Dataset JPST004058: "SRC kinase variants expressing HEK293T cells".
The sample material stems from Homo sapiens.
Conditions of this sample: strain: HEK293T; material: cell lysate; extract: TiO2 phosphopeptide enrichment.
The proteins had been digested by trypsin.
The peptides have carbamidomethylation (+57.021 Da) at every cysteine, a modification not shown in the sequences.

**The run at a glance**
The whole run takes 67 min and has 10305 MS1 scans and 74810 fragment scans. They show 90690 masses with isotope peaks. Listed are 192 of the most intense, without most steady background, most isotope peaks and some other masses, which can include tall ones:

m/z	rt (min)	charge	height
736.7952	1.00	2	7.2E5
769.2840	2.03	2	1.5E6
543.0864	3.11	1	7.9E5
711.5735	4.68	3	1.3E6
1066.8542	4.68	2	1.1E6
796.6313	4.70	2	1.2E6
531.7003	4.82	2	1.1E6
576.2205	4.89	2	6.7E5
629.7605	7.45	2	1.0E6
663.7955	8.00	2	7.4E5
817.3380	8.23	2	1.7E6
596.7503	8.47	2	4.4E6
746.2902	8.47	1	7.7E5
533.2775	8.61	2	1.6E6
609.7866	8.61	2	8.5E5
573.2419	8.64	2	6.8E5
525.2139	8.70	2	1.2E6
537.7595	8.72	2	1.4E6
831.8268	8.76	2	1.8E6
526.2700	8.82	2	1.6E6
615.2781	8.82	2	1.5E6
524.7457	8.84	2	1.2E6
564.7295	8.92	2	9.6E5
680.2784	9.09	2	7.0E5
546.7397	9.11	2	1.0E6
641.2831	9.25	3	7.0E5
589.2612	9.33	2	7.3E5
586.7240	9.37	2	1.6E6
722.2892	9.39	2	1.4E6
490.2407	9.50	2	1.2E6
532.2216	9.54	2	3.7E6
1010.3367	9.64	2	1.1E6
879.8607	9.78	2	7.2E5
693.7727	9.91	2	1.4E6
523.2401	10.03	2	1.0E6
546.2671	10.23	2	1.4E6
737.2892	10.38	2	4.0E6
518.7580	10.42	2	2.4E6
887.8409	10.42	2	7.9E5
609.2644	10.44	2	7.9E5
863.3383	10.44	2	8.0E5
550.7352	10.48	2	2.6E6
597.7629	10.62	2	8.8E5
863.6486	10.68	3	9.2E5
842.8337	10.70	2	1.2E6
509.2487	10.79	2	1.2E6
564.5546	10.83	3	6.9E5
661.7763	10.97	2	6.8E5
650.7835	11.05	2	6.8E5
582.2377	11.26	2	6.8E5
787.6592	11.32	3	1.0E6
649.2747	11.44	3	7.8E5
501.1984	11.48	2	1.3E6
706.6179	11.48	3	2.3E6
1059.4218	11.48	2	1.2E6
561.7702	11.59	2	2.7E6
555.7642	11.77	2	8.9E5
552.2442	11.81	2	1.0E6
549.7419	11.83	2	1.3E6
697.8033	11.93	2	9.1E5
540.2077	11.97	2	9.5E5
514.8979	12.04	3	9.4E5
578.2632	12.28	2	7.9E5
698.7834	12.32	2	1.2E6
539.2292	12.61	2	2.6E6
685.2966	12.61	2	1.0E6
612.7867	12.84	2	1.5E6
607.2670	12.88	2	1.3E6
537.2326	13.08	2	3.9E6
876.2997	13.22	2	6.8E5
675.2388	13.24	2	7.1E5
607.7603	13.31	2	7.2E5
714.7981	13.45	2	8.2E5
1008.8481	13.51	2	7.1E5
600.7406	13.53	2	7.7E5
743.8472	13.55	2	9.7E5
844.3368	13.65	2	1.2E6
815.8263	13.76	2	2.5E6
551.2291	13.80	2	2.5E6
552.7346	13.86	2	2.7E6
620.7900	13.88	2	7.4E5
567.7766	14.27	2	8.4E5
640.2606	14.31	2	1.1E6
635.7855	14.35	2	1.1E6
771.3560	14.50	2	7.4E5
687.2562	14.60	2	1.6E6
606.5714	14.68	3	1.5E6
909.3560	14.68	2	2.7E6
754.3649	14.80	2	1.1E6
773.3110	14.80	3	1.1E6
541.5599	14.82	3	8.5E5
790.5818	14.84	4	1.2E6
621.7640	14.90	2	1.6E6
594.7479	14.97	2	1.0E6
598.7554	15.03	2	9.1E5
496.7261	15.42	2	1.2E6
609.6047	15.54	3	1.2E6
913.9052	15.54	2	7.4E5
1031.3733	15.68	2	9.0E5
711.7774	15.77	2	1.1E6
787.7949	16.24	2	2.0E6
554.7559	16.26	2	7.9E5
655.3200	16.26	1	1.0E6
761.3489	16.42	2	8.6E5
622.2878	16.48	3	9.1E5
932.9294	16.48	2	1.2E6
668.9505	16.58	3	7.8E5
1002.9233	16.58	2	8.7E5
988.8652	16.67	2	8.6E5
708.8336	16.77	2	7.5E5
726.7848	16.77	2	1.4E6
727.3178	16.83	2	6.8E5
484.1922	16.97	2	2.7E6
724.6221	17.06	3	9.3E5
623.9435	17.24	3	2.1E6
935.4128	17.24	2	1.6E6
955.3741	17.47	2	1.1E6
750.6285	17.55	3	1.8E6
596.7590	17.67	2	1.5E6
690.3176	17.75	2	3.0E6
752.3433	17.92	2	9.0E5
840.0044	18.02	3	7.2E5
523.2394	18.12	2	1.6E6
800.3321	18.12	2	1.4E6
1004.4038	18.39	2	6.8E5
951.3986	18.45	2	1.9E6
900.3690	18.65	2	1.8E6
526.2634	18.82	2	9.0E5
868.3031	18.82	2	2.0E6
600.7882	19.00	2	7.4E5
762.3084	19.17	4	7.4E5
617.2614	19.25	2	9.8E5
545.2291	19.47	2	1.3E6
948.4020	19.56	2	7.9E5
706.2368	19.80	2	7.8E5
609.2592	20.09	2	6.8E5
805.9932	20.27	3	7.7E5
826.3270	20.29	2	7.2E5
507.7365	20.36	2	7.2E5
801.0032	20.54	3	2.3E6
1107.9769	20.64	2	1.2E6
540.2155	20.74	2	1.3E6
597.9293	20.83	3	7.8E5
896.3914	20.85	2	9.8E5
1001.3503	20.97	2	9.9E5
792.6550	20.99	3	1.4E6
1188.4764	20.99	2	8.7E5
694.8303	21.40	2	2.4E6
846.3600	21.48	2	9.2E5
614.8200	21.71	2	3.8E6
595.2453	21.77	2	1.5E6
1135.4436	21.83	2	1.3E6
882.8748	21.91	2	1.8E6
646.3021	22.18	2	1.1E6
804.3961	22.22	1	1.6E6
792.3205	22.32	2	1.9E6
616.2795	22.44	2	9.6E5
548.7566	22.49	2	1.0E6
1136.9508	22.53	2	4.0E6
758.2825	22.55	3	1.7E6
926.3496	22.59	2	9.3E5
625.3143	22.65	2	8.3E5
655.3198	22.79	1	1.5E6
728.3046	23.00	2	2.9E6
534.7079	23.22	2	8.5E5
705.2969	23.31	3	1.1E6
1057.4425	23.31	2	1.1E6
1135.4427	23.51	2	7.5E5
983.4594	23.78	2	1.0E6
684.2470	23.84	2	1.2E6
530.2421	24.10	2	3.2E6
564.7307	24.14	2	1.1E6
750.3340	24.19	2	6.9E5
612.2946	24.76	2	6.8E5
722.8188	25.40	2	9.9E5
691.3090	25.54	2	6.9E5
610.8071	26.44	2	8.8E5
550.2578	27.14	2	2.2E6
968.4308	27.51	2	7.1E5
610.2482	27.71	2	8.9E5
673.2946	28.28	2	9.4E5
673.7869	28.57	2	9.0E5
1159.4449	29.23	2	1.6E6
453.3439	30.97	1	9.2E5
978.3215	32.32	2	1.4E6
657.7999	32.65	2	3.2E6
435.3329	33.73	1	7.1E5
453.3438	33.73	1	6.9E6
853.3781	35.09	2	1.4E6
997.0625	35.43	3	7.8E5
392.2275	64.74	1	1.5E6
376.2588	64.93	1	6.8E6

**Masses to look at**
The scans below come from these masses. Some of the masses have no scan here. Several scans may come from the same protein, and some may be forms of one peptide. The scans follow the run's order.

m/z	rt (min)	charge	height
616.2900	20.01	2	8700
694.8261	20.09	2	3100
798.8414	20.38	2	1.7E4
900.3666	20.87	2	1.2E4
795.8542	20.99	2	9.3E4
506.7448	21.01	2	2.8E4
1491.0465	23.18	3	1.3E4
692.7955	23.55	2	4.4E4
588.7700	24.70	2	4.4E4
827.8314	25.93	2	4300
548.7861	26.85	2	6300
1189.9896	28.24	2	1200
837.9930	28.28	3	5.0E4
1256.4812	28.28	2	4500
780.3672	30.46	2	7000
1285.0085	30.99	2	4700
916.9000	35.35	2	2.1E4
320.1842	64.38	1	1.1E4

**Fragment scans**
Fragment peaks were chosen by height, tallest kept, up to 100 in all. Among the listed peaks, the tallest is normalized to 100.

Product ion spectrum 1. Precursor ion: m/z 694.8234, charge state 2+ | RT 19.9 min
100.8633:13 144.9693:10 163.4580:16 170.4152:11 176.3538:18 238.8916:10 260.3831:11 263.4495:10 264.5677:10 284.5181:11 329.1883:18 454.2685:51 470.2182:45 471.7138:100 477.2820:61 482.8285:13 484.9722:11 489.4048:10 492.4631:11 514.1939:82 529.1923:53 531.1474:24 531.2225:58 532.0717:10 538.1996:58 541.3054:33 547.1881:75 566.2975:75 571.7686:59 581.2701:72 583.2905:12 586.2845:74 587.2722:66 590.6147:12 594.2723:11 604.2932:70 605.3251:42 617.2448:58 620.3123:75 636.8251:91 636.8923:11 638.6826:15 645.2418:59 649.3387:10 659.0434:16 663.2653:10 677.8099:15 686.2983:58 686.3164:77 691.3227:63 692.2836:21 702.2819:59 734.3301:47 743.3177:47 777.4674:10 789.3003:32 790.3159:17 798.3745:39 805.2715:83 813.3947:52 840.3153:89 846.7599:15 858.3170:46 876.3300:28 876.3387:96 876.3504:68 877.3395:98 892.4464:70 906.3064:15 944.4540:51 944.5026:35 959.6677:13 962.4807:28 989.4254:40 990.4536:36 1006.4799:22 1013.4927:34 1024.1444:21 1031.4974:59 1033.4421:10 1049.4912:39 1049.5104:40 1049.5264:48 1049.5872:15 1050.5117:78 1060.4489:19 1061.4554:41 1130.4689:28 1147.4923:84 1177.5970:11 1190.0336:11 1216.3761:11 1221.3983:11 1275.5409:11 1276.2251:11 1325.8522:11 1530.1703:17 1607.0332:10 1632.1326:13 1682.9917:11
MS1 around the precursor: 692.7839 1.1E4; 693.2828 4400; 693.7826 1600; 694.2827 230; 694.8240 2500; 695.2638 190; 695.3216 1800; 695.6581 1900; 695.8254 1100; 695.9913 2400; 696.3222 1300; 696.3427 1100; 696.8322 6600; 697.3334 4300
Candidate: LQSALSSSTS[Phospho]AEK
Chance of being right: 75%
Competing matches: LQSALSSST[Phospho]SAEK (10%); LQSALSSS[Phospho]TSAEK (10%)
From: Etoposide-induced protein 2.4 homolog (EI24, O14681)
Fragment matches, taking the likeliest candidate: b3 329.19 | y4 514.19 | y6-H3PO4 604.29 | prec-NH3++ 686.30 | y7-H3PO4 691.32 | y6 702.28 | y7 789.30 | y8-H2O 858.32 | y8 876.34 | y8 iso1 877.34 | b10-H3PO4 944.45 | y10-H3PO4 962.48 | y9 989.43 | y11-H3PO4 1049.51 | y10 1060.45 | y11-NH3 1130.47 | y11 1147.49 | y12 1275.54

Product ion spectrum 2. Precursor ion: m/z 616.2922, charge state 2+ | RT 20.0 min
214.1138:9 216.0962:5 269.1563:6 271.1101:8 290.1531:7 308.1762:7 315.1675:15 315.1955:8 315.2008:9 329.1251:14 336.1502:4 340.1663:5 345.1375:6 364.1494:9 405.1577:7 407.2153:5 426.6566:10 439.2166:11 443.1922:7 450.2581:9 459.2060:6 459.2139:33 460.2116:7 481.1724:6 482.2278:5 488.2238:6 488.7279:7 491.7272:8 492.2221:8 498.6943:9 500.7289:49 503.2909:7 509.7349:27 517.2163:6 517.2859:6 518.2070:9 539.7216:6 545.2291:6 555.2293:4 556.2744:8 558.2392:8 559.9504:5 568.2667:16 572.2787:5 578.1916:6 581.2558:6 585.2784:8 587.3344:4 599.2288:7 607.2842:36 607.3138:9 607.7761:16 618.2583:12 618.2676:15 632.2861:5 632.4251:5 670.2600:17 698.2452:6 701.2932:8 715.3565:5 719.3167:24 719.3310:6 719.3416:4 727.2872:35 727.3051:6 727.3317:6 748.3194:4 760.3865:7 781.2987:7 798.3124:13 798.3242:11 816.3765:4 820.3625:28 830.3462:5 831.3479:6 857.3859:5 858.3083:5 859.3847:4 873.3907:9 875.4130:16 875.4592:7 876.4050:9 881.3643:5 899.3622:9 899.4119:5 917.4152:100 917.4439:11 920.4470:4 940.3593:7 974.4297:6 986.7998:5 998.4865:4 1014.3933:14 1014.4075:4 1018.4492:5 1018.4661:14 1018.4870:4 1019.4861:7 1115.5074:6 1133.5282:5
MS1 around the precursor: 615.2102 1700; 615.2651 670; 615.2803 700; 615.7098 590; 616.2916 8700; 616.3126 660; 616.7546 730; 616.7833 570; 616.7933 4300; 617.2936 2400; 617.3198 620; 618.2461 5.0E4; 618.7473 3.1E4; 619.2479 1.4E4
Candidate: VNTPTTTVY[Phospho]R
Chance of being right: 99%
From: Threonine--tRNA ligase 1, cytoplasmic (TARS1, P26639)
Fragment matches: b3 315.17 | y7++ 459.21 | y8-H2O++ 500.73 | y8++ 509.73 | y3 517.22 | y9-NH3++ 558.24 | prec-H2O++ 607.28 | prec-NH3++ 607.78 | y4 618.27 | b7 715.36 | y5 719.32 | y6 820.36 | y7-H2O 899.41 | y7 917.42 | y8 1018.47

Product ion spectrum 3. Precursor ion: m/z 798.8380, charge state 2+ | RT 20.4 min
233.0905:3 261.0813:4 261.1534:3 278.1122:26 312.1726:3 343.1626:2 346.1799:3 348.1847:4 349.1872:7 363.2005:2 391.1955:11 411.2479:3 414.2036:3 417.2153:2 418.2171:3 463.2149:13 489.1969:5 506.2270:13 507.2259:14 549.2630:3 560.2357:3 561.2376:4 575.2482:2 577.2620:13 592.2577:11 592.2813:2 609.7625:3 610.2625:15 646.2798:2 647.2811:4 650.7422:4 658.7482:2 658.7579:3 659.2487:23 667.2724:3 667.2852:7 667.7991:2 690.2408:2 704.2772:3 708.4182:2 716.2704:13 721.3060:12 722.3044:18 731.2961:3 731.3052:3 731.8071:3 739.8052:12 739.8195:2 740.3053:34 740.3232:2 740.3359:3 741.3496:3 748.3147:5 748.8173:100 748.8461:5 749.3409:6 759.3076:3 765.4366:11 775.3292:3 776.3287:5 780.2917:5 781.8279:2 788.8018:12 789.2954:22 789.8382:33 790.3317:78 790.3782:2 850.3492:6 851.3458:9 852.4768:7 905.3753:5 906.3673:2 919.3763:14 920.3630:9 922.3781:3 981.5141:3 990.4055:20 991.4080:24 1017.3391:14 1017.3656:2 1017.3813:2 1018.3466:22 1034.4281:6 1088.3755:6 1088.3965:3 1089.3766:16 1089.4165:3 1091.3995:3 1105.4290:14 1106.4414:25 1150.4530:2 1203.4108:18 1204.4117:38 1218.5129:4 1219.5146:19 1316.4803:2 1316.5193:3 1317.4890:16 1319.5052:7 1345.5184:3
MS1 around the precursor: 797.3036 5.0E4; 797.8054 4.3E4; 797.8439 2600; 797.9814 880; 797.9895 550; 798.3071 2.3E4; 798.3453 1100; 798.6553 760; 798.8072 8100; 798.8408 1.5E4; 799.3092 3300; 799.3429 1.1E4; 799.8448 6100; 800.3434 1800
Candidate: QEY[Phospho]DESGPSIVHR
Chance of being right: 90%
From: Actin, cytoplasmic 2 (ACTG1, P63261) (or a close relative)
Fragment matches: y3 411.25 | y6 708.42 | y7 765.44 | prec-H2O++ 789.84 | prec-NH3++ 790.33 | y8 852.48 | y9 981.51

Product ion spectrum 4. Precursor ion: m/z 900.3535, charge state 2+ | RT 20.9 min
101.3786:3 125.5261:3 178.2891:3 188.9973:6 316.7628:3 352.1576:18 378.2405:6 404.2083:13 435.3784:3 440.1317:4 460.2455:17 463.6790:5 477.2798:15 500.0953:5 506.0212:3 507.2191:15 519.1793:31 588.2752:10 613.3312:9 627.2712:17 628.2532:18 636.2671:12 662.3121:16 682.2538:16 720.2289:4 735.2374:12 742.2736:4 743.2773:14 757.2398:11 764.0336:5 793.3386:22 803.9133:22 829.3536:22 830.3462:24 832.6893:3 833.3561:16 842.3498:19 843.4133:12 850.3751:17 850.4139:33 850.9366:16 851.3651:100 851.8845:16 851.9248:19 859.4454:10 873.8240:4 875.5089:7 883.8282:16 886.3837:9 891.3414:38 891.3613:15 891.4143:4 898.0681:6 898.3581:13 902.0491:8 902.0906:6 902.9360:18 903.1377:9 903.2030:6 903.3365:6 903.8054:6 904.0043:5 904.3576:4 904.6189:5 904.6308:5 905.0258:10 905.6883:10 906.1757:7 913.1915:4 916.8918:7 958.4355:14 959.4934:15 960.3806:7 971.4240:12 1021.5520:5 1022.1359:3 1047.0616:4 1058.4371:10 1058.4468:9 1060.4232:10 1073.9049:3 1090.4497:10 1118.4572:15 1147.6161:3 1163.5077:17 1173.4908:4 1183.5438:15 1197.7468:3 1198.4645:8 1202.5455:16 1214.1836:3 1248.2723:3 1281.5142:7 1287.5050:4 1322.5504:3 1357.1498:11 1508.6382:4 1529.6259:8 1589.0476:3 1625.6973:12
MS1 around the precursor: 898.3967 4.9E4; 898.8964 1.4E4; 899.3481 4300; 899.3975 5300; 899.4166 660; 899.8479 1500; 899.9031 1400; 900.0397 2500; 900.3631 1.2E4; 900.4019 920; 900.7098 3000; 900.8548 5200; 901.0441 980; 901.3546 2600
Candidate: TTRTS[Phospho]DVGGYYY[Phospho]EK
Chance of being right: 40%
Competing matches: T[Phospho]TRTSDVGGYYY[Phospho]EK (20%); TTRTSDVGGY[Phospho]YY[Phospho]EK (10%); TTRT[Phospho]SDVGGYYY[Phospho]EK (10%)
From: Microtubule-associated protein 1B (MAP1B, P46821), if the peptide is right
Fragment matches, taking the likeliest candidate: b4 460.25 | y3 519.18 | y4 682.25 | b6 742.27 | prec-H3PO4++ 851.37 | prec-H2O++ 891.34 | b8 898.36 | y8 1058.44 | a10 1090.45 | b10 1118.46 | b11-H3PO4 1183.54 | b11 1281.51

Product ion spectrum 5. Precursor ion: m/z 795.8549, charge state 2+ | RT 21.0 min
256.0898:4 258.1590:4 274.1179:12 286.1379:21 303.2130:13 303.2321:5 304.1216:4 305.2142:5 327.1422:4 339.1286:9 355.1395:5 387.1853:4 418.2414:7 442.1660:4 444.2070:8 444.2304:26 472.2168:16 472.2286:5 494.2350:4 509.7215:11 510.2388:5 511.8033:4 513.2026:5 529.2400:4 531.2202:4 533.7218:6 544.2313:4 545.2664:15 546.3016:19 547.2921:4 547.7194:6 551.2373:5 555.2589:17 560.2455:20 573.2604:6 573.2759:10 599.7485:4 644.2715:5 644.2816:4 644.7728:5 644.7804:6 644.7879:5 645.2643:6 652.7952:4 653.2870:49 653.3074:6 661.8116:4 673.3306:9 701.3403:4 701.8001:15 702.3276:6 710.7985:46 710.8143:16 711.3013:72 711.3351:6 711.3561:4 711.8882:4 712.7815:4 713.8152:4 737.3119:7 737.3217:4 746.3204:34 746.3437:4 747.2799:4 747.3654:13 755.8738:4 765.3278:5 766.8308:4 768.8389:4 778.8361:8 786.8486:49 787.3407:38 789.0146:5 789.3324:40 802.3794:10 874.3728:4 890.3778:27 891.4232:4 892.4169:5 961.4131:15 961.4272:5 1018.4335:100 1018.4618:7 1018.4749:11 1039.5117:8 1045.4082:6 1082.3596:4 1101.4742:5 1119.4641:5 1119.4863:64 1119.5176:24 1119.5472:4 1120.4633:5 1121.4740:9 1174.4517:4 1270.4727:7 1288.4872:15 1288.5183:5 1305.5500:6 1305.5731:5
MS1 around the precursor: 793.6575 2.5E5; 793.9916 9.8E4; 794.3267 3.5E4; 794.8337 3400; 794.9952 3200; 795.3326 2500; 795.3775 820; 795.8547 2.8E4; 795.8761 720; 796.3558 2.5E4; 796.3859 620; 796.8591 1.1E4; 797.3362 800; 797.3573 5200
Candidate: VADWTGATY[Phospho]QDKR
Chance of being right: 99%
From: Eukaryotic translation initiation factor 3 subunit D (EIF3D, O15371)
Fragment matches: b3 286.14 | y2 303.21 | y3 418.24 | b4 472.22 | y8++ 509.72 | y4 546.30 | y9-H2O++ 551.24 | b5-H2O 555.26 | y9++ 560.25 | b5 573.26 | y10-H2O++ 644.28 | y10-NH3++ 644.77 | y10-H2O++ iso1 644.78 | y10-H2O++ iso1 644.79 | y10++ 653.29 | y11-H2O++ 701.80 | y11++ 710.80 | y11++ iso1 711.30 | y12-H2O++ 737.31 | y12++ 746.32 | prec-H2O++ 786.85 | prec-NH3++ 787.34 | y5 789.33 | b8 802.38 | y6 890.38 | y7 961.41 | y8 1018.43 | b9 1045.41 | y9-H2O 1101.47 | y9 1119.49 | b11-H2O 1270.47 | b11 1288.49 | y10-NH3 1288.52 | y10 1305.57

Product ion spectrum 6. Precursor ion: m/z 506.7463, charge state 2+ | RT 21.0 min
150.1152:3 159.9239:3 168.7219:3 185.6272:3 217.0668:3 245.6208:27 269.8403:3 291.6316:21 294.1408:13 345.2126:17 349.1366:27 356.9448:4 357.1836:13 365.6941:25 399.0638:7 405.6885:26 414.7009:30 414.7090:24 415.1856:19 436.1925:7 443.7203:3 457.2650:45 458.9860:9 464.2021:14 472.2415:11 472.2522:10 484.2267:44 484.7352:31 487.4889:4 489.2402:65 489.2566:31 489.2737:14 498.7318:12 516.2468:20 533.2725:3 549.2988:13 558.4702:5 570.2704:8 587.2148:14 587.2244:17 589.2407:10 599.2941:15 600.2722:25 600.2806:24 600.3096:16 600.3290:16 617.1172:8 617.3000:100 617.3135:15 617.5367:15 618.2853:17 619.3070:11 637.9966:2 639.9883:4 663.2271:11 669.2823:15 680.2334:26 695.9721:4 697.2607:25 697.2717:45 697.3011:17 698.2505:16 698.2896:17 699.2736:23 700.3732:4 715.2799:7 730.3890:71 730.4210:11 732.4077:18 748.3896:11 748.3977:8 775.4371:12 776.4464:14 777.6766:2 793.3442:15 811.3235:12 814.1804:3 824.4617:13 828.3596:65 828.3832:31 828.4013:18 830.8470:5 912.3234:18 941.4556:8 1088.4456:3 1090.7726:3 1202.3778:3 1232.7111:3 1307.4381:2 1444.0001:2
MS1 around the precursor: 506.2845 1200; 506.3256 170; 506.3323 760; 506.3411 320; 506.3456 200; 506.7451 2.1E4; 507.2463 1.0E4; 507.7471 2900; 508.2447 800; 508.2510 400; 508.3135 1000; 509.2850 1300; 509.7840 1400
Candidate: ALLQSS[Phospho]ASR
Chance of being right: 50%
Competing matches: ALLQSSAS[Phospho]R (30%); ALLQS[Phospho]SASR (20%)
From: Proliferation-associated protein 2G4 (PA2G4, Q9UQ80)
Fragment matches, taking the likeliest candidate: y6-H2O++ 349.14 | y7-H3PO4++ 365.69 | y5-H3PO4 489.24 | y5 587.21 | y6-H3PO4 617.30 | y6-H2O 697.27 | y6-NH3 698.25 | y6 715.28 | y7-H3PO4 730.39 | y7-NH3 811.32 | y7 828.36 | y8 941.46

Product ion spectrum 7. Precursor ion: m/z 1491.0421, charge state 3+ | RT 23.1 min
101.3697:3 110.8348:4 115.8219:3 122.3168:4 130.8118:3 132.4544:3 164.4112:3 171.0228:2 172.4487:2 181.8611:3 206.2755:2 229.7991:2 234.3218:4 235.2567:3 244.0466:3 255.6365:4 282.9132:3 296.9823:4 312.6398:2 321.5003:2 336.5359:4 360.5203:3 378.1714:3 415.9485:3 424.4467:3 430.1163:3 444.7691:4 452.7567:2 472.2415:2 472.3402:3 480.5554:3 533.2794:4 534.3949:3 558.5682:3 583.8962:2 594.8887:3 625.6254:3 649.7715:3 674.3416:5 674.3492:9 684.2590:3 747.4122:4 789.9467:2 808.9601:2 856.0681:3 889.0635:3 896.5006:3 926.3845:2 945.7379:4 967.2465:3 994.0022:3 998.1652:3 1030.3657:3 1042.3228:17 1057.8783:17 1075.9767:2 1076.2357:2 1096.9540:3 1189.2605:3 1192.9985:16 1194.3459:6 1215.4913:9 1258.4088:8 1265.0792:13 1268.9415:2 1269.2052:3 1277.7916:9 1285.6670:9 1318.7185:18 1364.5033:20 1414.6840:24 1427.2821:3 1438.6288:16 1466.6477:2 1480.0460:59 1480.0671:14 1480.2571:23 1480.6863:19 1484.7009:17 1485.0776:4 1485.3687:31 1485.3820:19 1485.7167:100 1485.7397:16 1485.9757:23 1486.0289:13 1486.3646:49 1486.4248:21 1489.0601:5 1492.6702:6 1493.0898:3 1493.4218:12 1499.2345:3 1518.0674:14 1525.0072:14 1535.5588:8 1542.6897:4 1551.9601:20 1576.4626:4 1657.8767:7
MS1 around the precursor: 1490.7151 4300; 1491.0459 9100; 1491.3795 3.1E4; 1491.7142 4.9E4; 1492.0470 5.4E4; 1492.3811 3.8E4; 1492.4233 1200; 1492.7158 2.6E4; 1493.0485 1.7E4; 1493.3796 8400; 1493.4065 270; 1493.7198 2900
Candidate: no reliable match

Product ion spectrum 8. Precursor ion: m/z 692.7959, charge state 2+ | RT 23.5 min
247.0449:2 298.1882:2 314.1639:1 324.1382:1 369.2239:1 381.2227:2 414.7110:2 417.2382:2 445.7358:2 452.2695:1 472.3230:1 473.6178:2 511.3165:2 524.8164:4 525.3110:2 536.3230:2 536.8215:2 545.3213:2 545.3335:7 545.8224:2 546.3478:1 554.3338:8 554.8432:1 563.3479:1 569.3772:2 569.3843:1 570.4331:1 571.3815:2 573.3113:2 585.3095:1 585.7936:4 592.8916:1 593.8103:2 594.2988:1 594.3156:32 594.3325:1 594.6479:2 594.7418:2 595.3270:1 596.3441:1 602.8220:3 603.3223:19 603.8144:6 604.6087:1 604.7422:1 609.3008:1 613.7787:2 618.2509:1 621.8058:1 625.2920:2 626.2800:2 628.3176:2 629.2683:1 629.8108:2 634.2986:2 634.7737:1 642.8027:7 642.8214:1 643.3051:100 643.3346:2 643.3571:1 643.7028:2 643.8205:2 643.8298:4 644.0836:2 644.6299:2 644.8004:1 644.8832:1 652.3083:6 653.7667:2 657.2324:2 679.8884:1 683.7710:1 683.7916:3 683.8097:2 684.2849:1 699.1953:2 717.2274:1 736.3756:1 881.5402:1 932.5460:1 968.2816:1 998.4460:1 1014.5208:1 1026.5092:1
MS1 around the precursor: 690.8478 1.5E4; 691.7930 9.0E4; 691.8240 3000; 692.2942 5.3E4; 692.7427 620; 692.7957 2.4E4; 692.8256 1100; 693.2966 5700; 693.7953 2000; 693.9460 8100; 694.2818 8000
Candidate: no confident match

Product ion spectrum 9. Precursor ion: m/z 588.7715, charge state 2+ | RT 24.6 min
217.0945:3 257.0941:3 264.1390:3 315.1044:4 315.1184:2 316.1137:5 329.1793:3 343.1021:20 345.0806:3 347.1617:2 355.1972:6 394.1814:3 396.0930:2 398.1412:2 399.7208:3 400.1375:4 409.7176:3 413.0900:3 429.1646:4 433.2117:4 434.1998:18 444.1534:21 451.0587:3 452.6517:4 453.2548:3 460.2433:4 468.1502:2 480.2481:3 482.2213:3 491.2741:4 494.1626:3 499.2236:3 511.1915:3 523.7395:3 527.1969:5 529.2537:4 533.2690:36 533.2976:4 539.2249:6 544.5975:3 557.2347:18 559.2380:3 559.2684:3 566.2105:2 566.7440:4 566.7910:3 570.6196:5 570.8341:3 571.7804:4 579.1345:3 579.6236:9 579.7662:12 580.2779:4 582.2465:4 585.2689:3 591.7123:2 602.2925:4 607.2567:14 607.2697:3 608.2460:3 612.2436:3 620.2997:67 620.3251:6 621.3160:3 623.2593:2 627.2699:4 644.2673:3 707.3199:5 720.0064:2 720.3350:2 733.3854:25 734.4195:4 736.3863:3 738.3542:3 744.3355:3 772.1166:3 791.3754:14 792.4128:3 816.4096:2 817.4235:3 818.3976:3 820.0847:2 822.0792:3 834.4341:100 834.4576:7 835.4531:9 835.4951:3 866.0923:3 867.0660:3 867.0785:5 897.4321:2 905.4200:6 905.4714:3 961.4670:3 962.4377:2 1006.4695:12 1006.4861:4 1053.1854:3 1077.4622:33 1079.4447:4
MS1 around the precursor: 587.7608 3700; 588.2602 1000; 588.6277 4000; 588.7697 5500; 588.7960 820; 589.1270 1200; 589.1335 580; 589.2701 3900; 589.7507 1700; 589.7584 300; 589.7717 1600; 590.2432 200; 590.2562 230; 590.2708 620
Candidate: VY[Phospho]TLSVSGDR
Chance of being right: 99%
From: Mitotic checkpoint protein BUB3 (BUB3, O43684)
Fragment matches: b2 343.10 | y3 347.16 | y4 434.20 | b3 444.15 | y5 533.27 | b4 557.23 | prec-H2O++ 579.77 | y6-H2O 602.29 | y6 620.30 | b5 644.27 | y7 733.39 | y8-H2O 816.41 | y8 834.43 | y9 1077.46

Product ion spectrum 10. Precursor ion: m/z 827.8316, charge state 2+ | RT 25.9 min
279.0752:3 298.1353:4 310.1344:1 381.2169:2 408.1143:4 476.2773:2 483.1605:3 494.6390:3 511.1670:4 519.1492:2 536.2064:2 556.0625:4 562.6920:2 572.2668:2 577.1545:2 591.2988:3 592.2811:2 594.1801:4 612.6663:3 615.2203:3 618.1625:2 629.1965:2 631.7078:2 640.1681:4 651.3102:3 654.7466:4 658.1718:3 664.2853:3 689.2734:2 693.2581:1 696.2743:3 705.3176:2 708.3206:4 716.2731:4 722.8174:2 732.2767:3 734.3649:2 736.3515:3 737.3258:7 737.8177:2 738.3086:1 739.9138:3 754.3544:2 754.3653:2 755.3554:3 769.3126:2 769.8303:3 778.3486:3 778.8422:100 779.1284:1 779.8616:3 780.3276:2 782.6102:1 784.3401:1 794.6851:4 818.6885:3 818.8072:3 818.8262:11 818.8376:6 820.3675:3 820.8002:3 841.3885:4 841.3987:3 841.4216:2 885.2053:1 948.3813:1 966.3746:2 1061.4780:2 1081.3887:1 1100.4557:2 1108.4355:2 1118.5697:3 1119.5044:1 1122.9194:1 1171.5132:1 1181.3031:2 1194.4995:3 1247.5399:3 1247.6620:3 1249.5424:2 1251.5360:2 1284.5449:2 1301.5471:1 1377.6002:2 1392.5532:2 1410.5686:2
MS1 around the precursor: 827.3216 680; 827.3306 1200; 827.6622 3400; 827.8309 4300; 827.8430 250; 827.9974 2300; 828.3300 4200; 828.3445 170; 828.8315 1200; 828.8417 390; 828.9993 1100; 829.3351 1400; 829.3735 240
Candidate: T[Phospho]PEEGGYSYDISEK
Chance of being right: 99%
From: Microtubule-associated protein 1B (MAP1B, P46821)
Fragment matches: b2 279.08 | b3-H3PO4 310.13 | b3 408.11 | y4 476.28 | b4-H2O 519.15 | y5 591.30 | b5 594.18 | y6-H2O 736.35 | y13++ 737.33 | y6 754.37 | prec-H3PO4++ 778.84 | prec-H2O++ 818.83 | y7 841.40 | b9-H3PO4 966.37 | y9 1061.48 | b11-H3PO4 1194.50 | y11 1247.54 | b13-H3PO4 1410.57

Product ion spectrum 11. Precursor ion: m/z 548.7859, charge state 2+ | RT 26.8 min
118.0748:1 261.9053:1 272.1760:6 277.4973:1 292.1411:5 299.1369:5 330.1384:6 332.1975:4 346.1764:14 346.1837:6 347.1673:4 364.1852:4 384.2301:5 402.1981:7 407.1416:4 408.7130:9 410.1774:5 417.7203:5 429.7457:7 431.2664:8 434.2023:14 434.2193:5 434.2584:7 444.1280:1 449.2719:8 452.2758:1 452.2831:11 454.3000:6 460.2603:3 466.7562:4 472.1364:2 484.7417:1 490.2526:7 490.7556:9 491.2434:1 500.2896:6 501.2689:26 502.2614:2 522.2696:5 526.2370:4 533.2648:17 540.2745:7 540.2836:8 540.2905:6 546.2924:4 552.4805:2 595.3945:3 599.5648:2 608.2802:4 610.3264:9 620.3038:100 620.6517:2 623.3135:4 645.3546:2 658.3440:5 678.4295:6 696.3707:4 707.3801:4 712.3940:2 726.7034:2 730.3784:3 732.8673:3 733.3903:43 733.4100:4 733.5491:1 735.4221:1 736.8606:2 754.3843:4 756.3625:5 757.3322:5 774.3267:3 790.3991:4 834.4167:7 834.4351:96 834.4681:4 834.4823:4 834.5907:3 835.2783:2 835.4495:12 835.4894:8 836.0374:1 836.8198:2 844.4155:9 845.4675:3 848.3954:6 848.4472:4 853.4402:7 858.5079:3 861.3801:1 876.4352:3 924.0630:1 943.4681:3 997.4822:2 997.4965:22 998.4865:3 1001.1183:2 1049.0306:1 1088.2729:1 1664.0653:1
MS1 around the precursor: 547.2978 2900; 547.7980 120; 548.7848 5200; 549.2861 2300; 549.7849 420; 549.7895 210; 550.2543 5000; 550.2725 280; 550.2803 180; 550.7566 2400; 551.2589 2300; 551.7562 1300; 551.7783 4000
Against scan 9, the neutral mass is about 79.97 Da lighter. Shared peaks include scan 9's y3, y4, y5, y6, y7 and y8. Moved by the same mass: that scan's b3 to 364.19, y9 to 997.50.
Candidate: VYTLSVSGDR
Chance of being right: 99%
From: Mitotic checkpoint protein BUB3 (BUB3, O43684)
Fragment matches: y3-NH3 330.14 | b3-H2O 346.18 | y3 347.17 | b3 364.19 | y8-H2O++ 408.71 | y8++ 417.72 | y4 434.20 | y9-H2O++ 490.25 | y5 533.26 | prec-NH3++ 540.27 | b5-H2O 546.29 | y6 620.30 | b6-H2O 645.35 | y7 733.39 | y8 834.44 | y9 997.50

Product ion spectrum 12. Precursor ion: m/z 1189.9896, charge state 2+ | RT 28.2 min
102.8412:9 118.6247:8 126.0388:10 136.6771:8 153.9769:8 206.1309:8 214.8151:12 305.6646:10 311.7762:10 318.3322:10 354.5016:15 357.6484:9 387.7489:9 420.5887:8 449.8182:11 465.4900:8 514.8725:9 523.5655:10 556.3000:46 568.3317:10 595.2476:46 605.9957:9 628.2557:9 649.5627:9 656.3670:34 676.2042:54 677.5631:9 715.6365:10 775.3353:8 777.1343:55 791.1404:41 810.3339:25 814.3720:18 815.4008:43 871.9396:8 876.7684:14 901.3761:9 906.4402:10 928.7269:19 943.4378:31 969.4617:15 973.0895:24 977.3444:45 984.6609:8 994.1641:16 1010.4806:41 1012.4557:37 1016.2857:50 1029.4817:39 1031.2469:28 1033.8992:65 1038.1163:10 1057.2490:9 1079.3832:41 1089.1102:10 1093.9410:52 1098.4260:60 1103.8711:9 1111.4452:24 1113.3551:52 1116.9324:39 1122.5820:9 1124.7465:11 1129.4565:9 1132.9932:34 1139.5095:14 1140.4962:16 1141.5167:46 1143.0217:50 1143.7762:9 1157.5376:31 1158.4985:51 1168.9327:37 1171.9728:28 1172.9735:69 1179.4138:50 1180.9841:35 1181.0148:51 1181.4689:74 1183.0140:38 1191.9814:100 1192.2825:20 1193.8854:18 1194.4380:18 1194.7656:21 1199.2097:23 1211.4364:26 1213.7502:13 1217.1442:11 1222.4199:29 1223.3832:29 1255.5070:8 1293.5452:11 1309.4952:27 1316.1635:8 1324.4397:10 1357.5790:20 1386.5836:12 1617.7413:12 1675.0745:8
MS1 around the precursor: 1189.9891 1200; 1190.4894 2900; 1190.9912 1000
Candidate: IAELEEEQSQGSTTNS[Phospho]DWM[Oxidation]K
Chance of being right: 65%
Competing matches: IAELEEEQSQGSTT[Phospho]NSDWM[Oxidation]K (10%); IAELEEEQSQGS[Phospho]TTNSDWM[Oxidation]K (5%)
From: Microtubule-associated protein 1B (MAP1B, P46821)
Fragment matches, taking the likeliest candidate: b5 556.30 | y4 595.25 | b7 814.37 | y7 977.34 | b9-NH3 1012.46 | b9 1029.48 | b10-H2O 1139.51 | b10-NH3 1140.50 | b10 1157.54 | prec-H2O++ 1180.98 | prec-NH3++ 1181.47 | b15 1617.74

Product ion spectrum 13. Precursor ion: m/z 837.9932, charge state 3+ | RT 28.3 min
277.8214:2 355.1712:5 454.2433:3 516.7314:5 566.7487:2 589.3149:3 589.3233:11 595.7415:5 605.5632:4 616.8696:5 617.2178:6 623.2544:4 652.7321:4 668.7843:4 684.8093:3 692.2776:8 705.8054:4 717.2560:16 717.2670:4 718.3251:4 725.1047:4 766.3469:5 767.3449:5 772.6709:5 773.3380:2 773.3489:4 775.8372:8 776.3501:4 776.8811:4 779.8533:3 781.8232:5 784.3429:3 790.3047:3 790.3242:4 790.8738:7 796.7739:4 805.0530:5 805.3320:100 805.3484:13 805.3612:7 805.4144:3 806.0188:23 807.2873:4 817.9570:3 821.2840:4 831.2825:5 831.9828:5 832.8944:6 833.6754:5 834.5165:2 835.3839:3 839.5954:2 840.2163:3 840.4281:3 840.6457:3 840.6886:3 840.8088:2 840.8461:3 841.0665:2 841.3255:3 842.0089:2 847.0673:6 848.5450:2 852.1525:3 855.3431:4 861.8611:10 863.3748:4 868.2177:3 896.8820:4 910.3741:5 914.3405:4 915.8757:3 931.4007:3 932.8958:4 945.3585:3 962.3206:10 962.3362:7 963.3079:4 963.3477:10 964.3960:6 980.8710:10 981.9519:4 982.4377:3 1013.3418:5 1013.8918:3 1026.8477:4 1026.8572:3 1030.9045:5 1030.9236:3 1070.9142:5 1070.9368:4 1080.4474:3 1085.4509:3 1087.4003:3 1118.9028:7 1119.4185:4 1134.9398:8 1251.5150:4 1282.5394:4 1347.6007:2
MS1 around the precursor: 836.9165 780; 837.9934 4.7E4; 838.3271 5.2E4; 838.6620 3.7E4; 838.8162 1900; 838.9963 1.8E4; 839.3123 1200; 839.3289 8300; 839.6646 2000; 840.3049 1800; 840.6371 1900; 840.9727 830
Candidate: RES[Phospho]VAS[Phospho]GDDRAEEDMDEAIEK
Chance of being right: 99%
From: Microtubule-associated protein 1B (MAP1B, P46821)
Fragment matches: b3-H3PO4 355.17 | b4-H3PO4 454.24 | y5 589.32 | y10-H2O++ 595.74 | b10++ 617.22 | b5 623.25 | b11++ 652.73 | b6-H3PO4 692.28 | b12++ 717.26 | y12++ 718.33 | y13++ 775.84 | b14-H3PO4++ 790.30 | prec-H3PO4+++ 805.33 | prec-H2O+++ 831.98 | y7 835.38 | y15++ 861.86 | y16++ 945.36 | y17++ 980.87 | b17++ 1026.85 | b19++ 1118.90

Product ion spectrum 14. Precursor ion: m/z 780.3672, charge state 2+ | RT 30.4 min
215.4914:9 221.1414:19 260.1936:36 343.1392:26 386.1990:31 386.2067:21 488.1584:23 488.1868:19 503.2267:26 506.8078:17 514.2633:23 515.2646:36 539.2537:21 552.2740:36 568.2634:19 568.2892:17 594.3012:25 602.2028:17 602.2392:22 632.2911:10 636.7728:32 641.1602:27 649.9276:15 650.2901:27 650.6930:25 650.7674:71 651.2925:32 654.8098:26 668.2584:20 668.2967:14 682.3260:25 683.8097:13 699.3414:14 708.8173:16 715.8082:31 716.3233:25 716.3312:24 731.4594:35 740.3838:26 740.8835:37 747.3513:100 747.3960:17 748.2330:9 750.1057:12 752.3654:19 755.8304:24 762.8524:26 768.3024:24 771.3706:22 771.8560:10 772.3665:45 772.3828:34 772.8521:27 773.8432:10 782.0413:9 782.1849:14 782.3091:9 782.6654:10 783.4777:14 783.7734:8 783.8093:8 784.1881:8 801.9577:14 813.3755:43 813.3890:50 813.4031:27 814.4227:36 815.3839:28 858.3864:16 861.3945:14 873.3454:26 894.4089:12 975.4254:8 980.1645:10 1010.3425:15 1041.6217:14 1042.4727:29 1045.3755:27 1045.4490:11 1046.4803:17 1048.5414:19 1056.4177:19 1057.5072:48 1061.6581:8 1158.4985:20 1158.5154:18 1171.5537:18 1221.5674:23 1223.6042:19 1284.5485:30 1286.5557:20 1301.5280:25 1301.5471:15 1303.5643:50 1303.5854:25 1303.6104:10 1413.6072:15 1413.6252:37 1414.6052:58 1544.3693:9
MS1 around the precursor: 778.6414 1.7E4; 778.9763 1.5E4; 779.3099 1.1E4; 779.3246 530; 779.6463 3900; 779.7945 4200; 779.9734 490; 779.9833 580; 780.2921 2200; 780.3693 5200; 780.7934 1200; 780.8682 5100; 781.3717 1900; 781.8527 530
Candidate: KQEQANNPFY[Phospho]IK
Chance of being right: 99%
From: AP-3 complex subunit delta-1 (AP3D1, O14617)
Fragment matches: y2 260.19 | b3 386.21 | internal-PFY[Phospho] 488.16 | y3 503.23 | b4 514.26 | b5-NH3 568.26 | internal-NPFY[Phospho] 602.20 | y4 650.29 | b10++ 650.77 | b6-NH3 682.33 | b6 699.34 | y11++ 716.32 | y5 747.35 | prec-H2O++ 771.37 | prec-NH3++ 771.86 | b7 813.39 | y6 861.39 | y7 975.43 | y8 1046.48 | b9 1057.51 | y10-NH3 1286.56 | y10 1303.56 | b11 1413.63 | y11-NH3 1414.61

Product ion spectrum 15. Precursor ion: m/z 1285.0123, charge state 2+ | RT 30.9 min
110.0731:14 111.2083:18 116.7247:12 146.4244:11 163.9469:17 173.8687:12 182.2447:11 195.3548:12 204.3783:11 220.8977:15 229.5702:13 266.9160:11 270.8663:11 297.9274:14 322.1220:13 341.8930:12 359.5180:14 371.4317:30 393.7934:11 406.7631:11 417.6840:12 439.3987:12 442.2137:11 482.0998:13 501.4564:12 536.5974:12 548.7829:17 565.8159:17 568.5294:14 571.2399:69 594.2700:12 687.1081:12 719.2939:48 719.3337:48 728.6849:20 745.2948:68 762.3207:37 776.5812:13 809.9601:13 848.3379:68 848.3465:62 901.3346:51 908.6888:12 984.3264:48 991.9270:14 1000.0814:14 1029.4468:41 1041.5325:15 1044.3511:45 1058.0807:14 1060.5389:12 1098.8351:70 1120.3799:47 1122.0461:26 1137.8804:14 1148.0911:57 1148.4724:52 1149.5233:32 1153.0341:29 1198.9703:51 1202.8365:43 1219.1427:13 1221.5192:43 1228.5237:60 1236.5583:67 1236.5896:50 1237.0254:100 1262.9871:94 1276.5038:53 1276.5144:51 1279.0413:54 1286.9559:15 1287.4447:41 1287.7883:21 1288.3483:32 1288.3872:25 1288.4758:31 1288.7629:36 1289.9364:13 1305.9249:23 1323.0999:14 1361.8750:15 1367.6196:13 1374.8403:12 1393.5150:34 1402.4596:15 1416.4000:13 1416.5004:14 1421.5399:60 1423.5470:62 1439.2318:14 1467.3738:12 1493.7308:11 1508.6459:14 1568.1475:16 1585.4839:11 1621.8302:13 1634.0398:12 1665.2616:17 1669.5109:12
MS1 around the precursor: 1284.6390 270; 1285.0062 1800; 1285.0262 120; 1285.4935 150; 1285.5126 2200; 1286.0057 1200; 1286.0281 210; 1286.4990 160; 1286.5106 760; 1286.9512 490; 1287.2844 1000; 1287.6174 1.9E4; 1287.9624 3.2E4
Candidate: TATCHSSSS[Phospho]PPIDAASAEPY[Phospho]GFR
Chance of being right: 45%
Competing matches: TATCHSSS[Phospho]SPPIDAASAEPY[Phospho]GFR (25%); TATCHS[Phospho]SSSPPIDAASAEPY[Phospho]GFR (10%)
From: Microtubule-associated protein 1B (MAP1B, P46821)
Fragment matches, taking the likeliest candidate: imm H 110.07 | y5 719.29 | b7 745.29 | y6 848.34 | y10 1148.47 | y21++ 1198.97 | prec-NH3++ 1276.50 | b13 1421.54

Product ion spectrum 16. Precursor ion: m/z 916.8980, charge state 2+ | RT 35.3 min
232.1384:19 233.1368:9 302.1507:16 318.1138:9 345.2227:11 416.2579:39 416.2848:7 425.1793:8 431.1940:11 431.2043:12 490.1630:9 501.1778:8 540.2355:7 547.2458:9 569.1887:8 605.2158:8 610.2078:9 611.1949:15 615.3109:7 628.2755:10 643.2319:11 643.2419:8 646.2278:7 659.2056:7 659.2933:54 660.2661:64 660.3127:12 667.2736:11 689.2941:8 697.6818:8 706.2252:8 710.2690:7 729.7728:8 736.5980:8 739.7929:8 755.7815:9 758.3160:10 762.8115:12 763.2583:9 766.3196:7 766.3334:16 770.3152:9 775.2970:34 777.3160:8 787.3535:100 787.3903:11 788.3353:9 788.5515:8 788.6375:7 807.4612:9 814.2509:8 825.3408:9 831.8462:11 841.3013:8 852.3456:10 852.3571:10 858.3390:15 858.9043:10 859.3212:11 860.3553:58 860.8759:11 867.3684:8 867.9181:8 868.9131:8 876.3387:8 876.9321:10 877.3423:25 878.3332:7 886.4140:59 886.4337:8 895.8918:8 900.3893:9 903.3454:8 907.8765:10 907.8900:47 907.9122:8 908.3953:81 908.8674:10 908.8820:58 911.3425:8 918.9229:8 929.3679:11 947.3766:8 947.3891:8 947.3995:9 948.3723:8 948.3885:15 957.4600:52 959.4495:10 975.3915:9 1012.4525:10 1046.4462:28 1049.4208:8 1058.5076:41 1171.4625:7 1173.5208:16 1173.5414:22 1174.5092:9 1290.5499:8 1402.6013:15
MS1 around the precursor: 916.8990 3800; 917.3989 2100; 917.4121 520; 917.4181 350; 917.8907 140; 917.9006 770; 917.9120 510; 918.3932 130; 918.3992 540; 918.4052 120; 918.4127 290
Candidate: LGMENDDTAVQY[Phospho]AIGR
Chance of being right: 99%
From: Cleavage stimulation factor subunit 1 (CSTF1, Q05048)
Fragment matches: y2 232.14 | b3 302.15 | internal-GME 318.11 | y3 345.22 | y4 416.26 | b4 431.19 | internal-MEND 490.16 | b6-NH3 643.24 | y5 659.29 | b6 660.27 | y13++ 766.32 | y6-NH3 770.32 | b7 775.30 | y6 787.35 | y14++ 831.85 | b8-H2O 858.34 | b8-NH3 859.32 | y15++ 860.36 | prec-H3PO4++ 867.92 | b8 876.34 | y7 886.41 | prec-H2O++ 907.89 | prec-NH3++ 908.40 | b9-H2O 929.37 | b9 947.38 | b9 iso1 948.37 | y8 957.46 | b10 1046.45 | y9 1058.51 | y10 1173.52 | b11 1174.51 | y12 1402.60

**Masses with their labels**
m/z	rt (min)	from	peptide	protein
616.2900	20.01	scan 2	VNTPTTTVY[Phospho]R	TARS1
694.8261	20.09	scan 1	LQSALSSSTS[Phospho]AEK (site uncertain)	EI24
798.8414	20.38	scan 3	QEY[Phospho]DESGPSIVHR	ACTG1 (or a close relative)
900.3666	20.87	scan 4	TTRTS[Phospho]DVGGYYY[Phospho]EK (only a guess)	MAP1B, if the peptide is right
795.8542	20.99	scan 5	VADWTGATY[Phospho]QDKR	EIF3D
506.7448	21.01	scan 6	ALLQSS[Phospho]ASR (site uncertain)	PA2G4
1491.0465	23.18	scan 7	unknown	-
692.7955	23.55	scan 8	unknown	-
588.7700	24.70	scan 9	VY[Phospho]TLSVSGDR	BUB3
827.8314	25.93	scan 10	T[Phospho]PEEGGYSYDISEK	MAP1B
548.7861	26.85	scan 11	VYTLSVSGDR	BUB3
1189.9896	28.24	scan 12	IAELEEEQSQGSTTNS[Phospho]DWM[Oxidation]K (site uncertain)	MAP1B
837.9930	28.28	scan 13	RES[Phospho]VAS[Phospho]GDDRAEEDMDEAIEK	MAP1B
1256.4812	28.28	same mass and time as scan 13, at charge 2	RES[Phospho]VAS[Phospho]GDDRAEEDMDEAIEK	MAP1B
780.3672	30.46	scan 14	KQEQANNPFY[Phospho]IK	AP3D1
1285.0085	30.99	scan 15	TATCHSSSS[Phospho]PPIDAASAEPY[Phospho]GFR (site uncertain)	MAP1B
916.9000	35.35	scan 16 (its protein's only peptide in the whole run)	LGMENDDTAVQY[Phospho]AIGR	CSTF1 (rests on one peptide)
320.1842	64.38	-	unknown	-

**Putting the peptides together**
- Scans 10, 12, 13 and 15: 4 peptides of Microtubule-associated protein 1B (MAP1B, P46821). These scans cover residues 328-347, 990-1010, 1811-1833 and 1949-1962 of its 2468 residues. Scan 4 may belong here too.